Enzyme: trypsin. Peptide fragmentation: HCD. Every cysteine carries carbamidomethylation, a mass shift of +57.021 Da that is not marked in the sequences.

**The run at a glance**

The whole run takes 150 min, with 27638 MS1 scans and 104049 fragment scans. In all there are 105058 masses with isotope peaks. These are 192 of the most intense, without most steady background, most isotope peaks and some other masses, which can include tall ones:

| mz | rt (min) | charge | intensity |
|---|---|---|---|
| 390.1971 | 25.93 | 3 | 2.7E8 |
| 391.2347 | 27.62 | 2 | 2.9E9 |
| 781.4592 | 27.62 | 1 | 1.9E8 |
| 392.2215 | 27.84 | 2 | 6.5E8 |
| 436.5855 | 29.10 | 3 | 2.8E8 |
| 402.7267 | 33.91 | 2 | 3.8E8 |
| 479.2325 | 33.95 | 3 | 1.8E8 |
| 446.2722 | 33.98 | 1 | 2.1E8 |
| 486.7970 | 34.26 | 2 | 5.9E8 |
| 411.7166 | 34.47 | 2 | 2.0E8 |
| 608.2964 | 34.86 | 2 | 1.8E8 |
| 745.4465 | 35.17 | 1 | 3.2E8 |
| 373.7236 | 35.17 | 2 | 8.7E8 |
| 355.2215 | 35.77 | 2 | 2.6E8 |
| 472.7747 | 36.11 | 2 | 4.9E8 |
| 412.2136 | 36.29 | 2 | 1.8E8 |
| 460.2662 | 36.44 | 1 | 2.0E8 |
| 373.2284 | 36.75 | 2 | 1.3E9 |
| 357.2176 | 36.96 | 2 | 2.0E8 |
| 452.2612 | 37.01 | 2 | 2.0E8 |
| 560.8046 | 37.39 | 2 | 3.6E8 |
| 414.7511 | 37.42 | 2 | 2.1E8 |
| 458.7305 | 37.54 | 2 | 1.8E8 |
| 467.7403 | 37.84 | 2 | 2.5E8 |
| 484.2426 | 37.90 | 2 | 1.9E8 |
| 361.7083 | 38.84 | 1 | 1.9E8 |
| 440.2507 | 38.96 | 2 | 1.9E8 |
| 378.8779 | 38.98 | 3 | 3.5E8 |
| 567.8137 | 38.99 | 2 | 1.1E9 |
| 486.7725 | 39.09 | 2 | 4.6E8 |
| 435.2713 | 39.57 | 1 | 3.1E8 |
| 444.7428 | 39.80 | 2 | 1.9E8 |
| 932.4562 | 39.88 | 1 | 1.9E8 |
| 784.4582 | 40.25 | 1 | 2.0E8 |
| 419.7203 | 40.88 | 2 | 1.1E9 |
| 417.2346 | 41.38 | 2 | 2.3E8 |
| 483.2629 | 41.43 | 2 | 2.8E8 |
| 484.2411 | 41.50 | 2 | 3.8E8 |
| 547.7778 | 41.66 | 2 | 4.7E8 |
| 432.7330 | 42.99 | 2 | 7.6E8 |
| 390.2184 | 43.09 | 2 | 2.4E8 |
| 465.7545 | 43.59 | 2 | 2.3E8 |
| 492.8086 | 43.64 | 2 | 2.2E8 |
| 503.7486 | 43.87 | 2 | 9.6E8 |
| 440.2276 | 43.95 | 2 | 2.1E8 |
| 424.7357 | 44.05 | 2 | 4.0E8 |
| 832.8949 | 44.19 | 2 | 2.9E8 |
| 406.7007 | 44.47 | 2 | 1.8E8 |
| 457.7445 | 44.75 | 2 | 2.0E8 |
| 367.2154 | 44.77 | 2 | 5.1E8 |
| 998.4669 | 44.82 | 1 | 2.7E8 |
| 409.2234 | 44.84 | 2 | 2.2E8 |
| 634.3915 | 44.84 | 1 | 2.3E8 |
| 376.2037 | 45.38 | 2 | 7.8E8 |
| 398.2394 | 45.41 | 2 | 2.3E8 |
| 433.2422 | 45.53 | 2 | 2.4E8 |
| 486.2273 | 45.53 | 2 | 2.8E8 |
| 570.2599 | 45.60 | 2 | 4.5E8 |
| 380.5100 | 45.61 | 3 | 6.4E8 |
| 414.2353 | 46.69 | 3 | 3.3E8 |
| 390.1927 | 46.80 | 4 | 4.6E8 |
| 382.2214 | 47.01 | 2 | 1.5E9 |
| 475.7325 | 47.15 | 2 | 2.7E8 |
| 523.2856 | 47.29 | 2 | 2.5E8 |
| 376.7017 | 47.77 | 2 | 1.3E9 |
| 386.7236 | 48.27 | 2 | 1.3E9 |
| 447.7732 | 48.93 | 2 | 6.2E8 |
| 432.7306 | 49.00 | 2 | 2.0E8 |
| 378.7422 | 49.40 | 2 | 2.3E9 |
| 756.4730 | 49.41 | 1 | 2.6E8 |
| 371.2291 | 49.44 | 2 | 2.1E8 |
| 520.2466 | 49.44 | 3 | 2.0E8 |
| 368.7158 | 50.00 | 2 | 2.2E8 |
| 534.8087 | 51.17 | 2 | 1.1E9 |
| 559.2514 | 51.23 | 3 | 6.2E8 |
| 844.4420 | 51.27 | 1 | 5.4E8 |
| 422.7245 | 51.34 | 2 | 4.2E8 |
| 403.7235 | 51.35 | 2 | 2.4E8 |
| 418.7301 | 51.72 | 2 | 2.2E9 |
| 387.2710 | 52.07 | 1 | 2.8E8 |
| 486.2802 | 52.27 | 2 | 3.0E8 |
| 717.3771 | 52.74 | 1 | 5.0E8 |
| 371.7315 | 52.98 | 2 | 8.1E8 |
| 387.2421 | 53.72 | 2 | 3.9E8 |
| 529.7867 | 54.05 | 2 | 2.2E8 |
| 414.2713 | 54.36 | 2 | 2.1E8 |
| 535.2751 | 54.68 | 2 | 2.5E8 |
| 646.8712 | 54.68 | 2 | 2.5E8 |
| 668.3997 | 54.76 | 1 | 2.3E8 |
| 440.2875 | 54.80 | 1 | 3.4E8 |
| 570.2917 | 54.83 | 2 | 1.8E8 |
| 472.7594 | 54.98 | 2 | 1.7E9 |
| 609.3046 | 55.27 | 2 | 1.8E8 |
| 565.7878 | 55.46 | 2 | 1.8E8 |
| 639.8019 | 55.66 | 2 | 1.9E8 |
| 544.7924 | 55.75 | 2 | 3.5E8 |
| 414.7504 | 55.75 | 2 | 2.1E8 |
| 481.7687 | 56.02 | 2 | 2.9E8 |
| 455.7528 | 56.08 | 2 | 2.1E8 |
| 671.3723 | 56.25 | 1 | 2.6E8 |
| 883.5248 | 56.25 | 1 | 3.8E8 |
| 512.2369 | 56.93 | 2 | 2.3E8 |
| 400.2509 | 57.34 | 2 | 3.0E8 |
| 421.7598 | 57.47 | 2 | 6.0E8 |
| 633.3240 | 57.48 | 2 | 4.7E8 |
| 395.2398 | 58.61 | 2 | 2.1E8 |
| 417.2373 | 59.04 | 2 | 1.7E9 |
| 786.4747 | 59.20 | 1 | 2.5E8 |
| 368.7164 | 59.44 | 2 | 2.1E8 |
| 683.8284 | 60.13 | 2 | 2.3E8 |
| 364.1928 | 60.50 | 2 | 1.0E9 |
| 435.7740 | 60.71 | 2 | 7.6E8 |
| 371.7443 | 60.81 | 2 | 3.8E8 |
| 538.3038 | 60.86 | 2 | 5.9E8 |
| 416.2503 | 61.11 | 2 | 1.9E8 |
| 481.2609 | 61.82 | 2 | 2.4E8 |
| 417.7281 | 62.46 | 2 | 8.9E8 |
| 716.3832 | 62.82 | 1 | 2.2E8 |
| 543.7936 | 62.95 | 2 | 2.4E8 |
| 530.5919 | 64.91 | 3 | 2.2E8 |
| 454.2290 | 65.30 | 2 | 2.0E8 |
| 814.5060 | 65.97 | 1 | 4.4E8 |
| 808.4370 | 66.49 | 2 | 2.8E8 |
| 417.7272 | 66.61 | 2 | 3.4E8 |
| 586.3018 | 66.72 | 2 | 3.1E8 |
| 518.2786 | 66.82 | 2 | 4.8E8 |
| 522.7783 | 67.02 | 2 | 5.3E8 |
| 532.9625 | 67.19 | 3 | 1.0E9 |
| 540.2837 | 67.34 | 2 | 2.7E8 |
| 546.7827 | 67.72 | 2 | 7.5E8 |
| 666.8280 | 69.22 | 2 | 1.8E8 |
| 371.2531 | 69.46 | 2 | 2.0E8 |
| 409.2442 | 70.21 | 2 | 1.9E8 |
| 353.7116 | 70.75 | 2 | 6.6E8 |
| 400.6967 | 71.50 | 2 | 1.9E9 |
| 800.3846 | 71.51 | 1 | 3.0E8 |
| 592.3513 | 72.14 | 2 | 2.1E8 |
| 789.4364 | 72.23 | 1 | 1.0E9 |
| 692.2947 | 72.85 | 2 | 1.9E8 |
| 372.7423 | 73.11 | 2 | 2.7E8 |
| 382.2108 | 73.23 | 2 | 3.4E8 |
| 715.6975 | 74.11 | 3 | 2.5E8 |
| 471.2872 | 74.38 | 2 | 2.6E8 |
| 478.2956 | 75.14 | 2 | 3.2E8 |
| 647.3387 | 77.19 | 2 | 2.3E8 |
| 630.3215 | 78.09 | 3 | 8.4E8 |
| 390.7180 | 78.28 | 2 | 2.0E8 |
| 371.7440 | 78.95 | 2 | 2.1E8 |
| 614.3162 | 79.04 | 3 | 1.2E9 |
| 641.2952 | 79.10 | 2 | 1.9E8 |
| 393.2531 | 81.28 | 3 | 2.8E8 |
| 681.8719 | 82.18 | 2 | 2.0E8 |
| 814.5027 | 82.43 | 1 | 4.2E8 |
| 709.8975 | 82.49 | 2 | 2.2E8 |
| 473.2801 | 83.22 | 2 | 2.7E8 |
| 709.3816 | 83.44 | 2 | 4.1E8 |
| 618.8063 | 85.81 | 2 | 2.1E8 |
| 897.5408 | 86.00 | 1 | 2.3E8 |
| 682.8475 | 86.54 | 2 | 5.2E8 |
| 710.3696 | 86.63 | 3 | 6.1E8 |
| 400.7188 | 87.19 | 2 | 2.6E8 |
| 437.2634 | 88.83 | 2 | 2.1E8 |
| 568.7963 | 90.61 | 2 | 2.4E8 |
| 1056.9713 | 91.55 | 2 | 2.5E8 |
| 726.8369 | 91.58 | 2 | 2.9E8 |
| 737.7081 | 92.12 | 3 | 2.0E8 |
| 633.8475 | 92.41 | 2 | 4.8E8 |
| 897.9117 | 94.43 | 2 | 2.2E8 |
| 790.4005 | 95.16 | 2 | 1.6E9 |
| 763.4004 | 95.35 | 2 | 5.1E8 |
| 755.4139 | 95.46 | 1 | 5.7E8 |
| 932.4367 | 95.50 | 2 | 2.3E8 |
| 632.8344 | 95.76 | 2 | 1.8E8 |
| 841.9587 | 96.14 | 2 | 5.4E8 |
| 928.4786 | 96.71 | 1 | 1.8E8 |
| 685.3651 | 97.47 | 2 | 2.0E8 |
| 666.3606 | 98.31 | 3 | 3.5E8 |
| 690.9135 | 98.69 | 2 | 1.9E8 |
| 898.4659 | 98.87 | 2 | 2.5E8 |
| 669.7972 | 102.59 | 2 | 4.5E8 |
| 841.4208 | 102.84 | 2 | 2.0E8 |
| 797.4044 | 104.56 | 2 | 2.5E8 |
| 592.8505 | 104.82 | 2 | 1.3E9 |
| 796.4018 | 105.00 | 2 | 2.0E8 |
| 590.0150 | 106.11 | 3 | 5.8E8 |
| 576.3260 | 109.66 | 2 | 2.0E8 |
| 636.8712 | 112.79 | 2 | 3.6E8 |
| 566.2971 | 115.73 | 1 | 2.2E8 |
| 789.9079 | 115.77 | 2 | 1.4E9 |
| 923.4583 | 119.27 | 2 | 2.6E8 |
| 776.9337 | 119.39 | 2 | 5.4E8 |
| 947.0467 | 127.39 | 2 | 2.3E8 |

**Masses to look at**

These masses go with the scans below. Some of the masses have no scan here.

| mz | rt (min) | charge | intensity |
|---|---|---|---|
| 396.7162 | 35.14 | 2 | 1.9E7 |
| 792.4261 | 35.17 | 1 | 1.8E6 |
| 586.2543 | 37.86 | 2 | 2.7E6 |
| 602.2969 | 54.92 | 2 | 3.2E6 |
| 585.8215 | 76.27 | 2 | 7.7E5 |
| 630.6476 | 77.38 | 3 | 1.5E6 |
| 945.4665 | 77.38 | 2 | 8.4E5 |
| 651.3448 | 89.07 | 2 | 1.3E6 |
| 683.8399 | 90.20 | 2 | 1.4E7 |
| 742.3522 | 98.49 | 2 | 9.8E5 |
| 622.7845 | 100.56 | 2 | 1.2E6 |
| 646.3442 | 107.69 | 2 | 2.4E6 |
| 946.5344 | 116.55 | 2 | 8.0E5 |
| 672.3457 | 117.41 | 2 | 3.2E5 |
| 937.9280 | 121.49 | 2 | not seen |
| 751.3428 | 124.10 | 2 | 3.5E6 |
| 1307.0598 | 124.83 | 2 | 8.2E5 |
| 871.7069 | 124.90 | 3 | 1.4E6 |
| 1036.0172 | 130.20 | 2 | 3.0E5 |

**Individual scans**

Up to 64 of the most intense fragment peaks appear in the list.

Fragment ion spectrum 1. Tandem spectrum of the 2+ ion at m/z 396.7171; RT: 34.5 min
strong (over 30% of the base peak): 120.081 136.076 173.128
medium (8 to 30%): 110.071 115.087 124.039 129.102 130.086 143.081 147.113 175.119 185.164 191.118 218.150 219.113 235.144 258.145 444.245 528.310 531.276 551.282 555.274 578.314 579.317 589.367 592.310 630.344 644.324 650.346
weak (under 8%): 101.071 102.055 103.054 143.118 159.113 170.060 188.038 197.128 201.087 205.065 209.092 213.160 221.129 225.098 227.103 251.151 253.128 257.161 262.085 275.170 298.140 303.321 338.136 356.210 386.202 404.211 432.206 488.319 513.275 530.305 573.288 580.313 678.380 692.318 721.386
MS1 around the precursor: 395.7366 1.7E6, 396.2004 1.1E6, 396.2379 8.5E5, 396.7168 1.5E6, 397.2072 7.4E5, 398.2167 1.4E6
Fragment assignments: 147.113 y1, 275.170 y2, 404.211 y3, 551.282 y4, 650.346 y5, 721.386 y6, 143.081 b2, 129.102 y1-H2O, 130.086 y1-NH3, 257.161 y2-H2O, 258.145 y2-NH3, 386.202 y3-H2O, 115.087 a2, 101.071 immonium Q, 102.055 immonium E, 120.081 immonium F
Candidates, best first:
#1 AAVFEQK [confident, 99%]

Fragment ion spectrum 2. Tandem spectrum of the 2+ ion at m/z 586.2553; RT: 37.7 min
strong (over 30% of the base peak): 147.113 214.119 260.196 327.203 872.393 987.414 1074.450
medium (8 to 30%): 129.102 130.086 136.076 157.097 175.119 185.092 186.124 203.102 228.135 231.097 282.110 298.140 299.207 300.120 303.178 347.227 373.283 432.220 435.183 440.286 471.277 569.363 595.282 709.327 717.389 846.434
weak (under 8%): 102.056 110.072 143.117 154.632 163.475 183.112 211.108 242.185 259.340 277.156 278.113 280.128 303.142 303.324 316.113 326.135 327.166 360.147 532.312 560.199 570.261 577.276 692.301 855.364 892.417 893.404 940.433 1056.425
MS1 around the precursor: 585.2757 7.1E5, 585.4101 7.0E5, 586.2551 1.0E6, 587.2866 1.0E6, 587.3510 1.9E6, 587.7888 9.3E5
Fragment assignments: 175.119 y1, 303.178 y2, 432.220 y3, 595.282 y4, 298.140 y4^2, 709.327 y5, 872.393 y6, 987.414 y7, 1074.450 y8, 185.092 b2, 300.120 b3, 577.276 y4-H2O, 692.301 y5-NH3, 855.364 y6-NH3, 1056.425 y8-H2O, 282.110 b3-H2O, 560.199 b5-NH3, 157.097 a2, 278.113 internal YN, 102.056 immonium E, 136.076 immonium Y
Candidates, best first:
#1 PSDYNYEQR [confident, 99%]

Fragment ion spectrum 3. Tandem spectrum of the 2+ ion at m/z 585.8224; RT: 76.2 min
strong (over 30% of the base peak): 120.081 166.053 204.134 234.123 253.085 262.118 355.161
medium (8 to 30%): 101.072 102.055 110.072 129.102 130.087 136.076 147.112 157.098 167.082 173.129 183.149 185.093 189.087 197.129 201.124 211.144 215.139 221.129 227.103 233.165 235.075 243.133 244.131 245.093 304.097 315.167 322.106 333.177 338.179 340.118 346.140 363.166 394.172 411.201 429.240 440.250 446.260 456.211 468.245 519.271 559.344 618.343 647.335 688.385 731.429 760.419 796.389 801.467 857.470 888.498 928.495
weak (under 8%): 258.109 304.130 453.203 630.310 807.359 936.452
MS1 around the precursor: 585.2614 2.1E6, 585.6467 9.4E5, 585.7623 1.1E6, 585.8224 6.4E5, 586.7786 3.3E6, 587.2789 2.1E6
Fragment assignments: 147.112 y1, 204.134 y2, 519.271 y5, 647.335 y6, 760.419 y7, 857.470 y8, 429.240 y8^2, 928.495 y9, 243.133 b2, 129.102 y1-H2O, 130.087 y1-NH3, 630.310 y6-NH3, 315.167 y6-H2O^2, 102.055 a1, 215.139 a2, 101.072 immonium Q
Candidates, best first:
#1 ELAPIQLSDGK [confident, 99%]

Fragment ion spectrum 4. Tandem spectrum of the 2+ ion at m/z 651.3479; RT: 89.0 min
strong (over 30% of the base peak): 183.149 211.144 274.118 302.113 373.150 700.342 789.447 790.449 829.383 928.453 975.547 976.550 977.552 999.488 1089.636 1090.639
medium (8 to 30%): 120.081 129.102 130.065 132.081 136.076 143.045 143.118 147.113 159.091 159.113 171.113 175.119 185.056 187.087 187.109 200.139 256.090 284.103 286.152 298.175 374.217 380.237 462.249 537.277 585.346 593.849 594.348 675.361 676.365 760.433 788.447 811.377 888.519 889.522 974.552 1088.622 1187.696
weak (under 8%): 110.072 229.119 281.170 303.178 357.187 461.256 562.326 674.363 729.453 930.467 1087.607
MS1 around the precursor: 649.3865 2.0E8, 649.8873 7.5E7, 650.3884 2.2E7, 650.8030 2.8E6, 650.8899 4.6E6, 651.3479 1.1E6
Fragment assignments: 147.113 y1, 760.433 y6, 1087.607 y9, 129.102 y1-H2O, 187.109 a2, 159.091 immonium W
Candidates, best first:
#1 DVNNVWIQSVK [fairly confident, 90%]

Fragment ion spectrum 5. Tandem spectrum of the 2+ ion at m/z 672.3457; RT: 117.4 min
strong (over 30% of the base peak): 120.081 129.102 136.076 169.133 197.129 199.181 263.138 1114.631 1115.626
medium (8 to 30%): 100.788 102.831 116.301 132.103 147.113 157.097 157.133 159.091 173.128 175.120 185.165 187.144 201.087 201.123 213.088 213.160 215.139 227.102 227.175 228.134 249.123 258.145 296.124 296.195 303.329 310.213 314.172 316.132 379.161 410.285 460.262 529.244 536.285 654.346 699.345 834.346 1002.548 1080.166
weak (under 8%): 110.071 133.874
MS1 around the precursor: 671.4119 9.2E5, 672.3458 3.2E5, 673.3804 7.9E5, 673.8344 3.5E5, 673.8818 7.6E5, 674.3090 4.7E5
Fragment assignments: none made
Candidates, best first: no confident match

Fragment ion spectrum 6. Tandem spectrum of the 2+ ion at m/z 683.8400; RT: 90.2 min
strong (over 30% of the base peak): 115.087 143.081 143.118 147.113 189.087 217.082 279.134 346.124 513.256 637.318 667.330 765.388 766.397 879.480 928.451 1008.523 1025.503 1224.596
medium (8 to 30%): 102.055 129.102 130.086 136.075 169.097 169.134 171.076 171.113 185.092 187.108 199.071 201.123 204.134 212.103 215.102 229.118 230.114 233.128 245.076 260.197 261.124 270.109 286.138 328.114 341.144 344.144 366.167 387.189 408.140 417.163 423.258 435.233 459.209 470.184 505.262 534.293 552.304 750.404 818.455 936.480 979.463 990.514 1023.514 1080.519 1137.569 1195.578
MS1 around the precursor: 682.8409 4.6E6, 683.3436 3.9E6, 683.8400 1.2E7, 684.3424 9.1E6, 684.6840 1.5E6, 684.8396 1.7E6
Fragment assignments: 147.113 y1, 260.197 y2, 423.258 y3, 552.304 y4, 667.330 y5, 766.397 y6, 879.480 y7, 1008.523 y8, 1137.569 y9, 1224.596 y10, 143.081 b2, 230.114 b3, 129.102 y1-H2O, 130.086 y1-NH3, 534.293 y4-H2O, 990.514 y8-H2O, 212.103 b3-H2O, 341.144 b4-H2O, 470.184 b5-H2O, 115.087 a2, 187.108 internal VD-CO, 189.087 internal SE-CO, 199.071 internal SE-H2O, 215.102 internal VD, 217.082 internal SE, 245.076 internal DE, 328.114 internal SEE-H2O, 344.144 internal VDE, 346.124 internal SEE, 408.140 internal DEY, 417.163 internal ASEE, 459.209 internal SEEL, 102.055 immonium E, 136.075 immonium Y
Candidates, best first:
#1 AASEELVDEYLK [confident, 99%]

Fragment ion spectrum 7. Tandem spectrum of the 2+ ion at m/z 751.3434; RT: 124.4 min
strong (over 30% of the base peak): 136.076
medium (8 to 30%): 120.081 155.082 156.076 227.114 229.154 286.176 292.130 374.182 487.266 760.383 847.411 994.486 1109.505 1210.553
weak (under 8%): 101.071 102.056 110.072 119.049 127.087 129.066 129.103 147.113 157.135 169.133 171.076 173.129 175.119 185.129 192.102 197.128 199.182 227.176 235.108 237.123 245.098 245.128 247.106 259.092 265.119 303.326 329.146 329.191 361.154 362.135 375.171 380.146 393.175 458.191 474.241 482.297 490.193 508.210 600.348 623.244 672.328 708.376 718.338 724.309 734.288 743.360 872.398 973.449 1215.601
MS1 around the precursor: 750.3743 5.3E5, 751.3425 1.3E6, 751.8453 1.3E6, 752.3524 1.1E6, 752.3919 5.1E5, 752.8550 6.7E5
Fragment assignments: 156.076 y1, 227.114 y2, 374.182 y3, 487.266 y4, 600.348 y5, 760.383 y6, 847.411 y7, 994.486 y8, 1109.505 y9, 1210.553 y10, 129.066 b2, 292.130 b3, 393.175 b4, 508.210 b5, 375.171 b4-H2O, 490.193 b5-H2O, 101.071 a2, 199.182 internal LL-CO, 227.176 internal LL, 235.108 internal AY, 237.123 internal YT-CO, 247.106 internal YT-H2O, 265.119 internal YT, 361.154 internal SCL, 362.135 internal YTD-H2O, 380.146 internal YTD, 474.241 internal SCLL, 110.072 immonium H, 120.081 immonium F, 136.076 immonium Y
Candidates, best first:
#1 GAYTDFSCLLFAH [confident, 99%]

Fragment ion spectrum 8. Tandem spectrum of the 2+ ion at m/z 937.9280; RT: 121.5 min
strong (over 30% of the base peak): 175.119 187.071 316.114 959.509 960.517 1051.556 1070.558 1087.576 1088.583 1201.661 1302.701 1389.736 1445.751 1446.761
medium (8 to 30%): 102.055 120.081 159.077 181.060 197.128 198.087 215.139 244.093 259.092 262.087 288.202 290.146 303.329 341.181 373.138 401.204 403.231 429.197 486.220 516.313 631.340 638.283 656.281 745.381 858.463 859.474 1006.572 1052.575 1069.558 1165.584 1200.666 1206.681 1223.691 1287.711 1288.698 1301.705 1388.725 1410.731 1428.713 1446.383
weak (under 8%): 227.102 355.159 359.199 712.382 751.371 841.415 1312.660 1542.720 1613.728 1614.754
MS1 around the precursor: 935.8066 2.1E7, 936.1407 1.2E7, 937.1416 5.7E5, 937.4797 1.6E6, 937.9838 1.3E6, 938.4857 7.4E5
Fragment assignments: 175.119 y1, 288.202 y2, 712.382 y5, 841.415 y6, 1051.556 y8, 1165.584 y9, 1312.660 y10, 1542.720 y12, 1613.728 y13, 262.087 b2, 198.087 b2-CH4SO, 102.055 immonium E, 120.081 immonium F
Candidates, best first:
#1 NM(+15.99)ADDFNPLENYFIR [fairly confident, 90%]
Probably mixed in: GEEIGSTIQTLNDLIDR (2+, m/z 937.48): 187.071 b2, 290.146 y2, 316.114 b3, 403.231 y3, 429.197 b4, 486.220 b5, 516.313 y4, 631.340 y5, 745.381 y6, 858.463 y7, 959.509 y8, 1087.576 y9, 1301.705 y11, 1445.751 y13

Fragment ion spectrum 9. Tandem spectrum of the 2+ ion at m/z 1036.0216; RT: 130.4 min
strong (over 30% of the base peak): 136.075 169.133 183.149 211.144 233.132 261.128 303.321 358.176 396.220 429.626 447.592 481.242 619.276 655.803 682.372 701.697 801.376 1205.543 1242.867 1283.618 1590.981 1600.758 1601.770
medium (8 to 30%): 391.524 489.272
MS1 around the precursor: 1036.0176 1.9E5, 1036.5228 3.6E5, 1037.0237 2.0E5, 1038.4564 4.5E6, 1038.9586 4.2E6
Fragment assignments: 619.276 y5, 1205.543 y10, 1600.758 y14, 261.128 b2, 358.176 b3, 233.132 a2, 396.220 internal PIAN, 1601.770 y14 13C
Candidates, best first:
#1 M(+15.99)LPLPIANPNDFLPEDMK [fairly confident, 90%]

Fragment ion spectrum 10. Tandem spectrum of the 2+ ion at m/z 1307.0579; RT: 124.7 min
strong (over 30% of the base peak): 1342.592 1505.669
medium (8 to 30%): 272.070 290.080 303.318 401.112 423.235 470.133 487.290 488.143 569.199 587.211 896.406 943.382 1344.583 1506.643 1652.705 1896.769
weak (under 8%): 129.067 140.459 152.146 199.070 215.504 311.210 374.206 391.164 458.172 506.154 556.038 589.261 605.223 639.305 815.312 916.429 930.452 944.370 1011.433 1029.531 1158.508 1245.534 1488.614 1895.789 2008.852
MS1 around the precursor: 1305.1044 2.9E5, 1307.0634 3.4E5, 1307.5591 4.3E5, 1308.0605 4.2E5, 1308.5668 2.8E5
Fragment assignments: 423.235 y3, 639.305 y5, 896.406 y7, 1011.433 y8, 1158.508 y9, 1245.534 y10, 1342.592 y11, 1505.669 y12, 1652.705 y13, 1895.789 y15, 2008.852 y16, 290.080 b2, 506.154 b4, 605.223 b5, 1488.614 y12-NH3, 272.070 b2-H2O, 401.112 b3-H2O, 488.143 b4-H2O, 587.211 b5-H2O, 815.312 b7-NH3, 943.382 b8-H2O, 944.370 b8-NH3
Candidates, best first:
#1 ECESVLNEFYPSFDEQTDFTR [confident, 99%]

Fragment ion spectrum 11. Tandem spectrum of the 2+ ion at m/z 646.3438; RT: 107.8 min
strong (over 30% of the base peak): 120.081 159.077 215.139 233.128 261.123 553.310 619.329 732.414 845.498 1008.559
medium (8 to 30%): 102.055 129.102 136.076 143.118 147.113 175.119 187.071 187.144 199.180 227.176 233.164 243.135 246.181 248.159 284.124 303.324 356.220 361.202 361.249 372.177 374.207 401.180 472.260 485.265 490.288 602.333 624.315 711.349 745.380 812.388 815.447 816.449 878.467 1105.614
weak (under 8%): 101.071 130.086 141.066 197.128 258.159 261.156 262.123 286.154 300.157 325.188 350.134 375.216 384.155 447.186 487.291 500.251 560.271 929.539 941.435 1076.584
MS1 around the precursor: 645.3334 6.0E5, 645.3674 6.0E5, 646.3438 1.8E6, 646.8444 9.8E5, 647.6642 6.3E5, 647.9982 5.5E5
Fragment assignments: 147.113 y1, 248.159 y2, 490.288 y4, 619.329 y5, 732.414 y6, 845.498 y7, 1008.559 y8, 1105.614 y9, 553.310 y9^2, 187.071 b2, 284.124 b3, 447.186 b4, 560.271 b5, 129.102 y1-H2O, 130.086 y1-NH3, 159.077 a2, 187.144 internal IT-CO, 197.128 internal IT-H2O, 199.180 internal LI-CO, 215.139 internal IT, 227.176 internal LI, 233.128 internal PY-CO, 243.135 internal IE, 261.123 internal PY, 356.220 internal LIE, 372.177 internal IEE, 374.207 internal PYL, 487.291 internal PYLI, 745.380 internal PYLIEE, 102.055 immonium E, 136.076 immonium Y
Candidates, best first:
#1 DAPYLIEEITK [confident, 99%]

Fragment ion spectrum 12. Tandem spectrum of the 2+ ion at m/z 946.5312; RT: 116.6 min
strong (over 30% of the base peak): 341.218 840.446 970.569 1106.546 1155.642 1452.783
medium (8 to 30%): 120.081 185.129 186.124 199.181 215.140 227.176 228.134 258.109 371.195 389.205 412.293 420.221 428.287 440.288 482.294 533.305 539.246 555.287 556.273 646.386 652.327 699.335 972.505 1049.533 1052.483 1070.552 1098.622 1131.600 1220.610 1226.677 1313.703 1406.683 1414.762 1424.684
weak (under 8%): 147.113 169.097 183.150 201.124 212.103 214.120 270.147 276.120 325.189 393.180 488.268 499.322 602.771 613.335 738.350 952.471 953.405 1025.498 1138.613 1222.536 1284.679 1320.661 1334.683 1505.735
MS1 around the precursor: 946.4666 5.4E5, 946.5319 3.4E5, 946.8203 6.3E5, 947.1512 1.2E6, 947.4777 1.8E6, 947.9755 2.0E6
Fragment assignments: 147.113 y1, 428.287 y4, 499.322 y5, 840.446 y8, 1070.552 y10, 1284.679 y12, 1452.783 y14, 227.176 b2, 341.218 b3, 440.288 b4, 482.294 y5-NH3, 199.181 a2, 412.293 a4, 270.147 internal PAT, 613.335 internal PATIVM
Candidates, best first:
#1 LLNVPATIVMPEDAPALK [confident, 99%]

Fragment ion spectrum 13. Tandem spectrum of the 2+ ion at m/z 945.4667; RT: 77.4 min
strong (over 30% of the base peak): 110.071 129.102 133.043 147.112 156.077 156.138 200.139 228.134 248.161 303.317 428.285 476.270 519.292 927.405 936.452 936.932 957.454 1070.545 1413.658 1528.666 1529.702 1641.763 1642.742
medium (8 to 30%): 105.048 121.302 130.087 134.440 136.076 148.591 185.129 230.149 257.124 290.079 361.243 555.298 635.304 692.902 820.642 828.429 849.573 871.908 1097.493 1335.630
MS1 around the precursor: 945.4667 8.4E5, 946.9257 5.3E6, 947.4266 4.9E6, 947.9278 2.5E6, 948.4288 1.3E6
Fragment assignments: 147.112 y1, 248.161 y2, 361.243 y3, 476.270 y4, 228.134 b2, 828.429 b7, 957.454 b8, 1070.545 b9, 1413.658 b12, 1528.666 b13, 1641.763 b14, 871.908 b15^2, 129.102 y1-H2O, 130.087 y1-NH3, 230.149 y2-H2O, 200.139 a2, 936.452 precursor-NH3^2
Candidates, best first:
#1 NLSELRDEINNDDITK as its M+1 isotope [confident, 99%]

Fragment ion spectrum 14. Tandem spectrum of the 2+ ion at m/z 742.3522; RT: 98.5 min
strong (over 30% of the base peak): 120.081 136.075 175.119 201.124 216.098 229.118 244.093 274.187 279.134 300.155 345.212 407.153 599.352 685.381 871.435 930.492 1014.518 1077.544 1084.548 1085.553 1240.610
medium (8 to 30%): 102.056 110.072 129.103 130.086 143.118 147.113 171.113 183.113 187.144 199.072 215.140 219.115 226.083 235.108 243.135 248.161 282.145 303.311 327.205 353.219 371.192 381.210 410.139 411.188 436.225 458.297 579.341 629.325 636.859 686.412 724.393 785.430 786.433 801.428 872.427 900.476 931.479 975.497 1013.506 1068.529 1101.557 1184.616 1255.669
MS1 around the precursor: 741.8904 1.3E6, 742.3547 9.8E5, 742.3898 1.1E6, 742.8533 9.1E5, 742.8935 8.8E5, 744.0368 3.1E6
Fragment assignments: 147.113 y1, 248.161 y2, 345.212 y3, 458.297 y4, 686.412 y6, 801.428 y7, 930.492 y8, 1077.544 y9, 1240.610 y10, 244.093 b2, 407.153 b3, 129.103 y1-H2O, 130.086 y1-NH3, 327.205 y3-H2O, 226.083 b2-H2O, 216.098 a2, 102.056 immonium E, 120.081 immonium F, 136.075 immonium Y
Candidates, best first:
#1 NEYFEDLDLPTK [confident, 99%]

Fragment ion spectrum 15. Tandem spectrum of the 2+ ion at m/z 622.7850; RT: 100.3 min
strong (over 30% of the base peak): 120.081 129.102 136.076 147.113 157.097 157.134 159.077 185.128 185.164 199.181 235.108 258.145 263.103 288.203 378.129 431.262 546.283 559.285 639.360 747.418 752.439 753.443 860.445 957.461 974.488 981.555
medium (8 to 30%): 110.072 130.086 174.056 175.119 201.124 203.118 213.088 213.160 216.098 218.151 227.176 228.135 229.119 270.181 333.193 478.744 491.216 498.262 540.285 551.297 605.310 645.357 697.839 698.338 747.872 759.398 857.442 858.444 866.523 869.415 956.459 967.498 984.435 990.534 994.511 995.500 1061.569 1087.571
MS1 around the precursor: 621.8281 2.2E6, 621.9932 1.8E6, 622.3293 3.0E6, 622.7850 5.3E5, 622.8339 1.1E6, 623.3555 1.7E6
Fragment assignments: 147.113 y1, 333.193 y2, 559.285 y4, 869.415 y6, 984.435 y7, 129.102 y1-H2O, 130.086 y1-NH3, 120.081 immonium F, 136.076 immonium Y
Candidates, best first:
#1 YPDYFPEWK [fairly confident, 90%]

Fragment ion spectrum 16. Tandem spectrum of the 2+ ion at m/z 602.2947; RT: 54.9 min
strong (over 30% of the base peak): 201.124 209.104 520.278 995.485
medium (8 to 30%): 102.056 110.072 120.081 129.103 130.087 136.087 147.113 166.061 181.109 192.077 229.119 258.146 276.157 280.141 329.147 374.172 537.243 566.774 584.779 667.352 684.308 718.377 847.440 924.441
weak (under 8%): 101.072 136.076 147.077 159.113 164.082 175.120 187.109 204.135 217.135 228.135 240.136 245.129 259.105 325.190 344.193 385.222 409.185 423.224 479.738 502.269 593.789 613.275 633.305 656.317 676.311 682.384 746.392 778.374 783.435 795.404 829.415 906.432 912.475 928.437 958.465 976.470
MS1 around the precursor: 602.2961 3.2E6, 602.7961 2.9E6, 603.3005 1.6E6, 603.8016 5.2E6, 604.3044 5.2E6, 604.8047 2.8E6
Fragment assignments: 147.113 y1, 276.157 y2, 423.224 y3, 520.278 y4, 667.352 y5, 795.404 y6, 924.441 y7, 995.485 y8, 566.774 y9^2, 209.104 b2, 280.141 b3, 409.185 b4, 537.243 b5, 684.308 b6, 928.437 b8, 129.103 y1-H2O, 130.087 y1-NH3, 258.146 y2-H2O, 502.269 y4-H2O, 778.374 y6-NH3, 906.432 y7-H2O, 181.109 a2, 656.317 a6, 593.789 precursor-NH3^2, 217.135 internal FP-CO, 245.129 internal FP, 329.147 internal AEQ, 374.172 internal PFE, 101.072 immonium Q, 102.056 immonium E, 110.072 immonium H, 120.081 immonium F
Candidates, best first:
#1 AHAEQFPFEK [confident, 99%]

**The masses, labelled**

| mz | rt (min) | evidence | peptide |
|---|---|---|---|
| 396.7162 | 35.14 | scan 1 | AAVFEQK |
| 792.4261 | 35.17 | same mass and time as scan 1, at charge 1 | AAVFEQK |
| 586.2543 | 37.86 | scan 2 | PSDYNYEQR |
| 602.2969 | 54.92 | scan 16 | AHAEQFPFEK |
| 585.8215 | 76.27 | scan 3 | ELAPIQLSDGK |
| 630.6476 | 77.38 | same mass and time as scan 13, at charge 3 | NLSELRDEINNDDITK as its M+1 isotope |
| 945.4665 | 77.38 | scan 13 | NLSELRDEINNDDITK as its M+1 isotope |
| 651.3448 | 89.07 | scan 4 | DVNNVWIQSVK |
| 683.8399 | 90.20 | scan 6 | AASEELVDEYLK |
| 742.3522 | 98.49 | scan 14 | NEYFEDLDLPTK |
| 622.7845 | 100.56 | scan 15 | YPDYFPEWK |
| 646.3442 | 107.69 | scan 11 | DAPYLIEEITK |
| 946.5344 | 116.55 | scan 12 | LLNVPATIVMPEDAPALK |
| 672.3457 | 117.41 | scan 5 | unknown |
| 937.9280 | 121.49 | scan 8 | NM(+15.99)ADDFNPLENYFIR |
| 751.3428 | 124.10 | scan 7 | GAYTDFSCLLFAH |
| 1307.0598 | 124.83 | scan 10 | ECESVLNEFYPSFDEQTDFTR |
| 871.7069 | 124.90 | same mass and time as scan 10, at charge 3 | ECESVLNEFYPSFDEQTDFTR |
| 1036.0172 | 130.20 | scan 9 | M(+15.99)LPLPIANPNDFLPEDMK |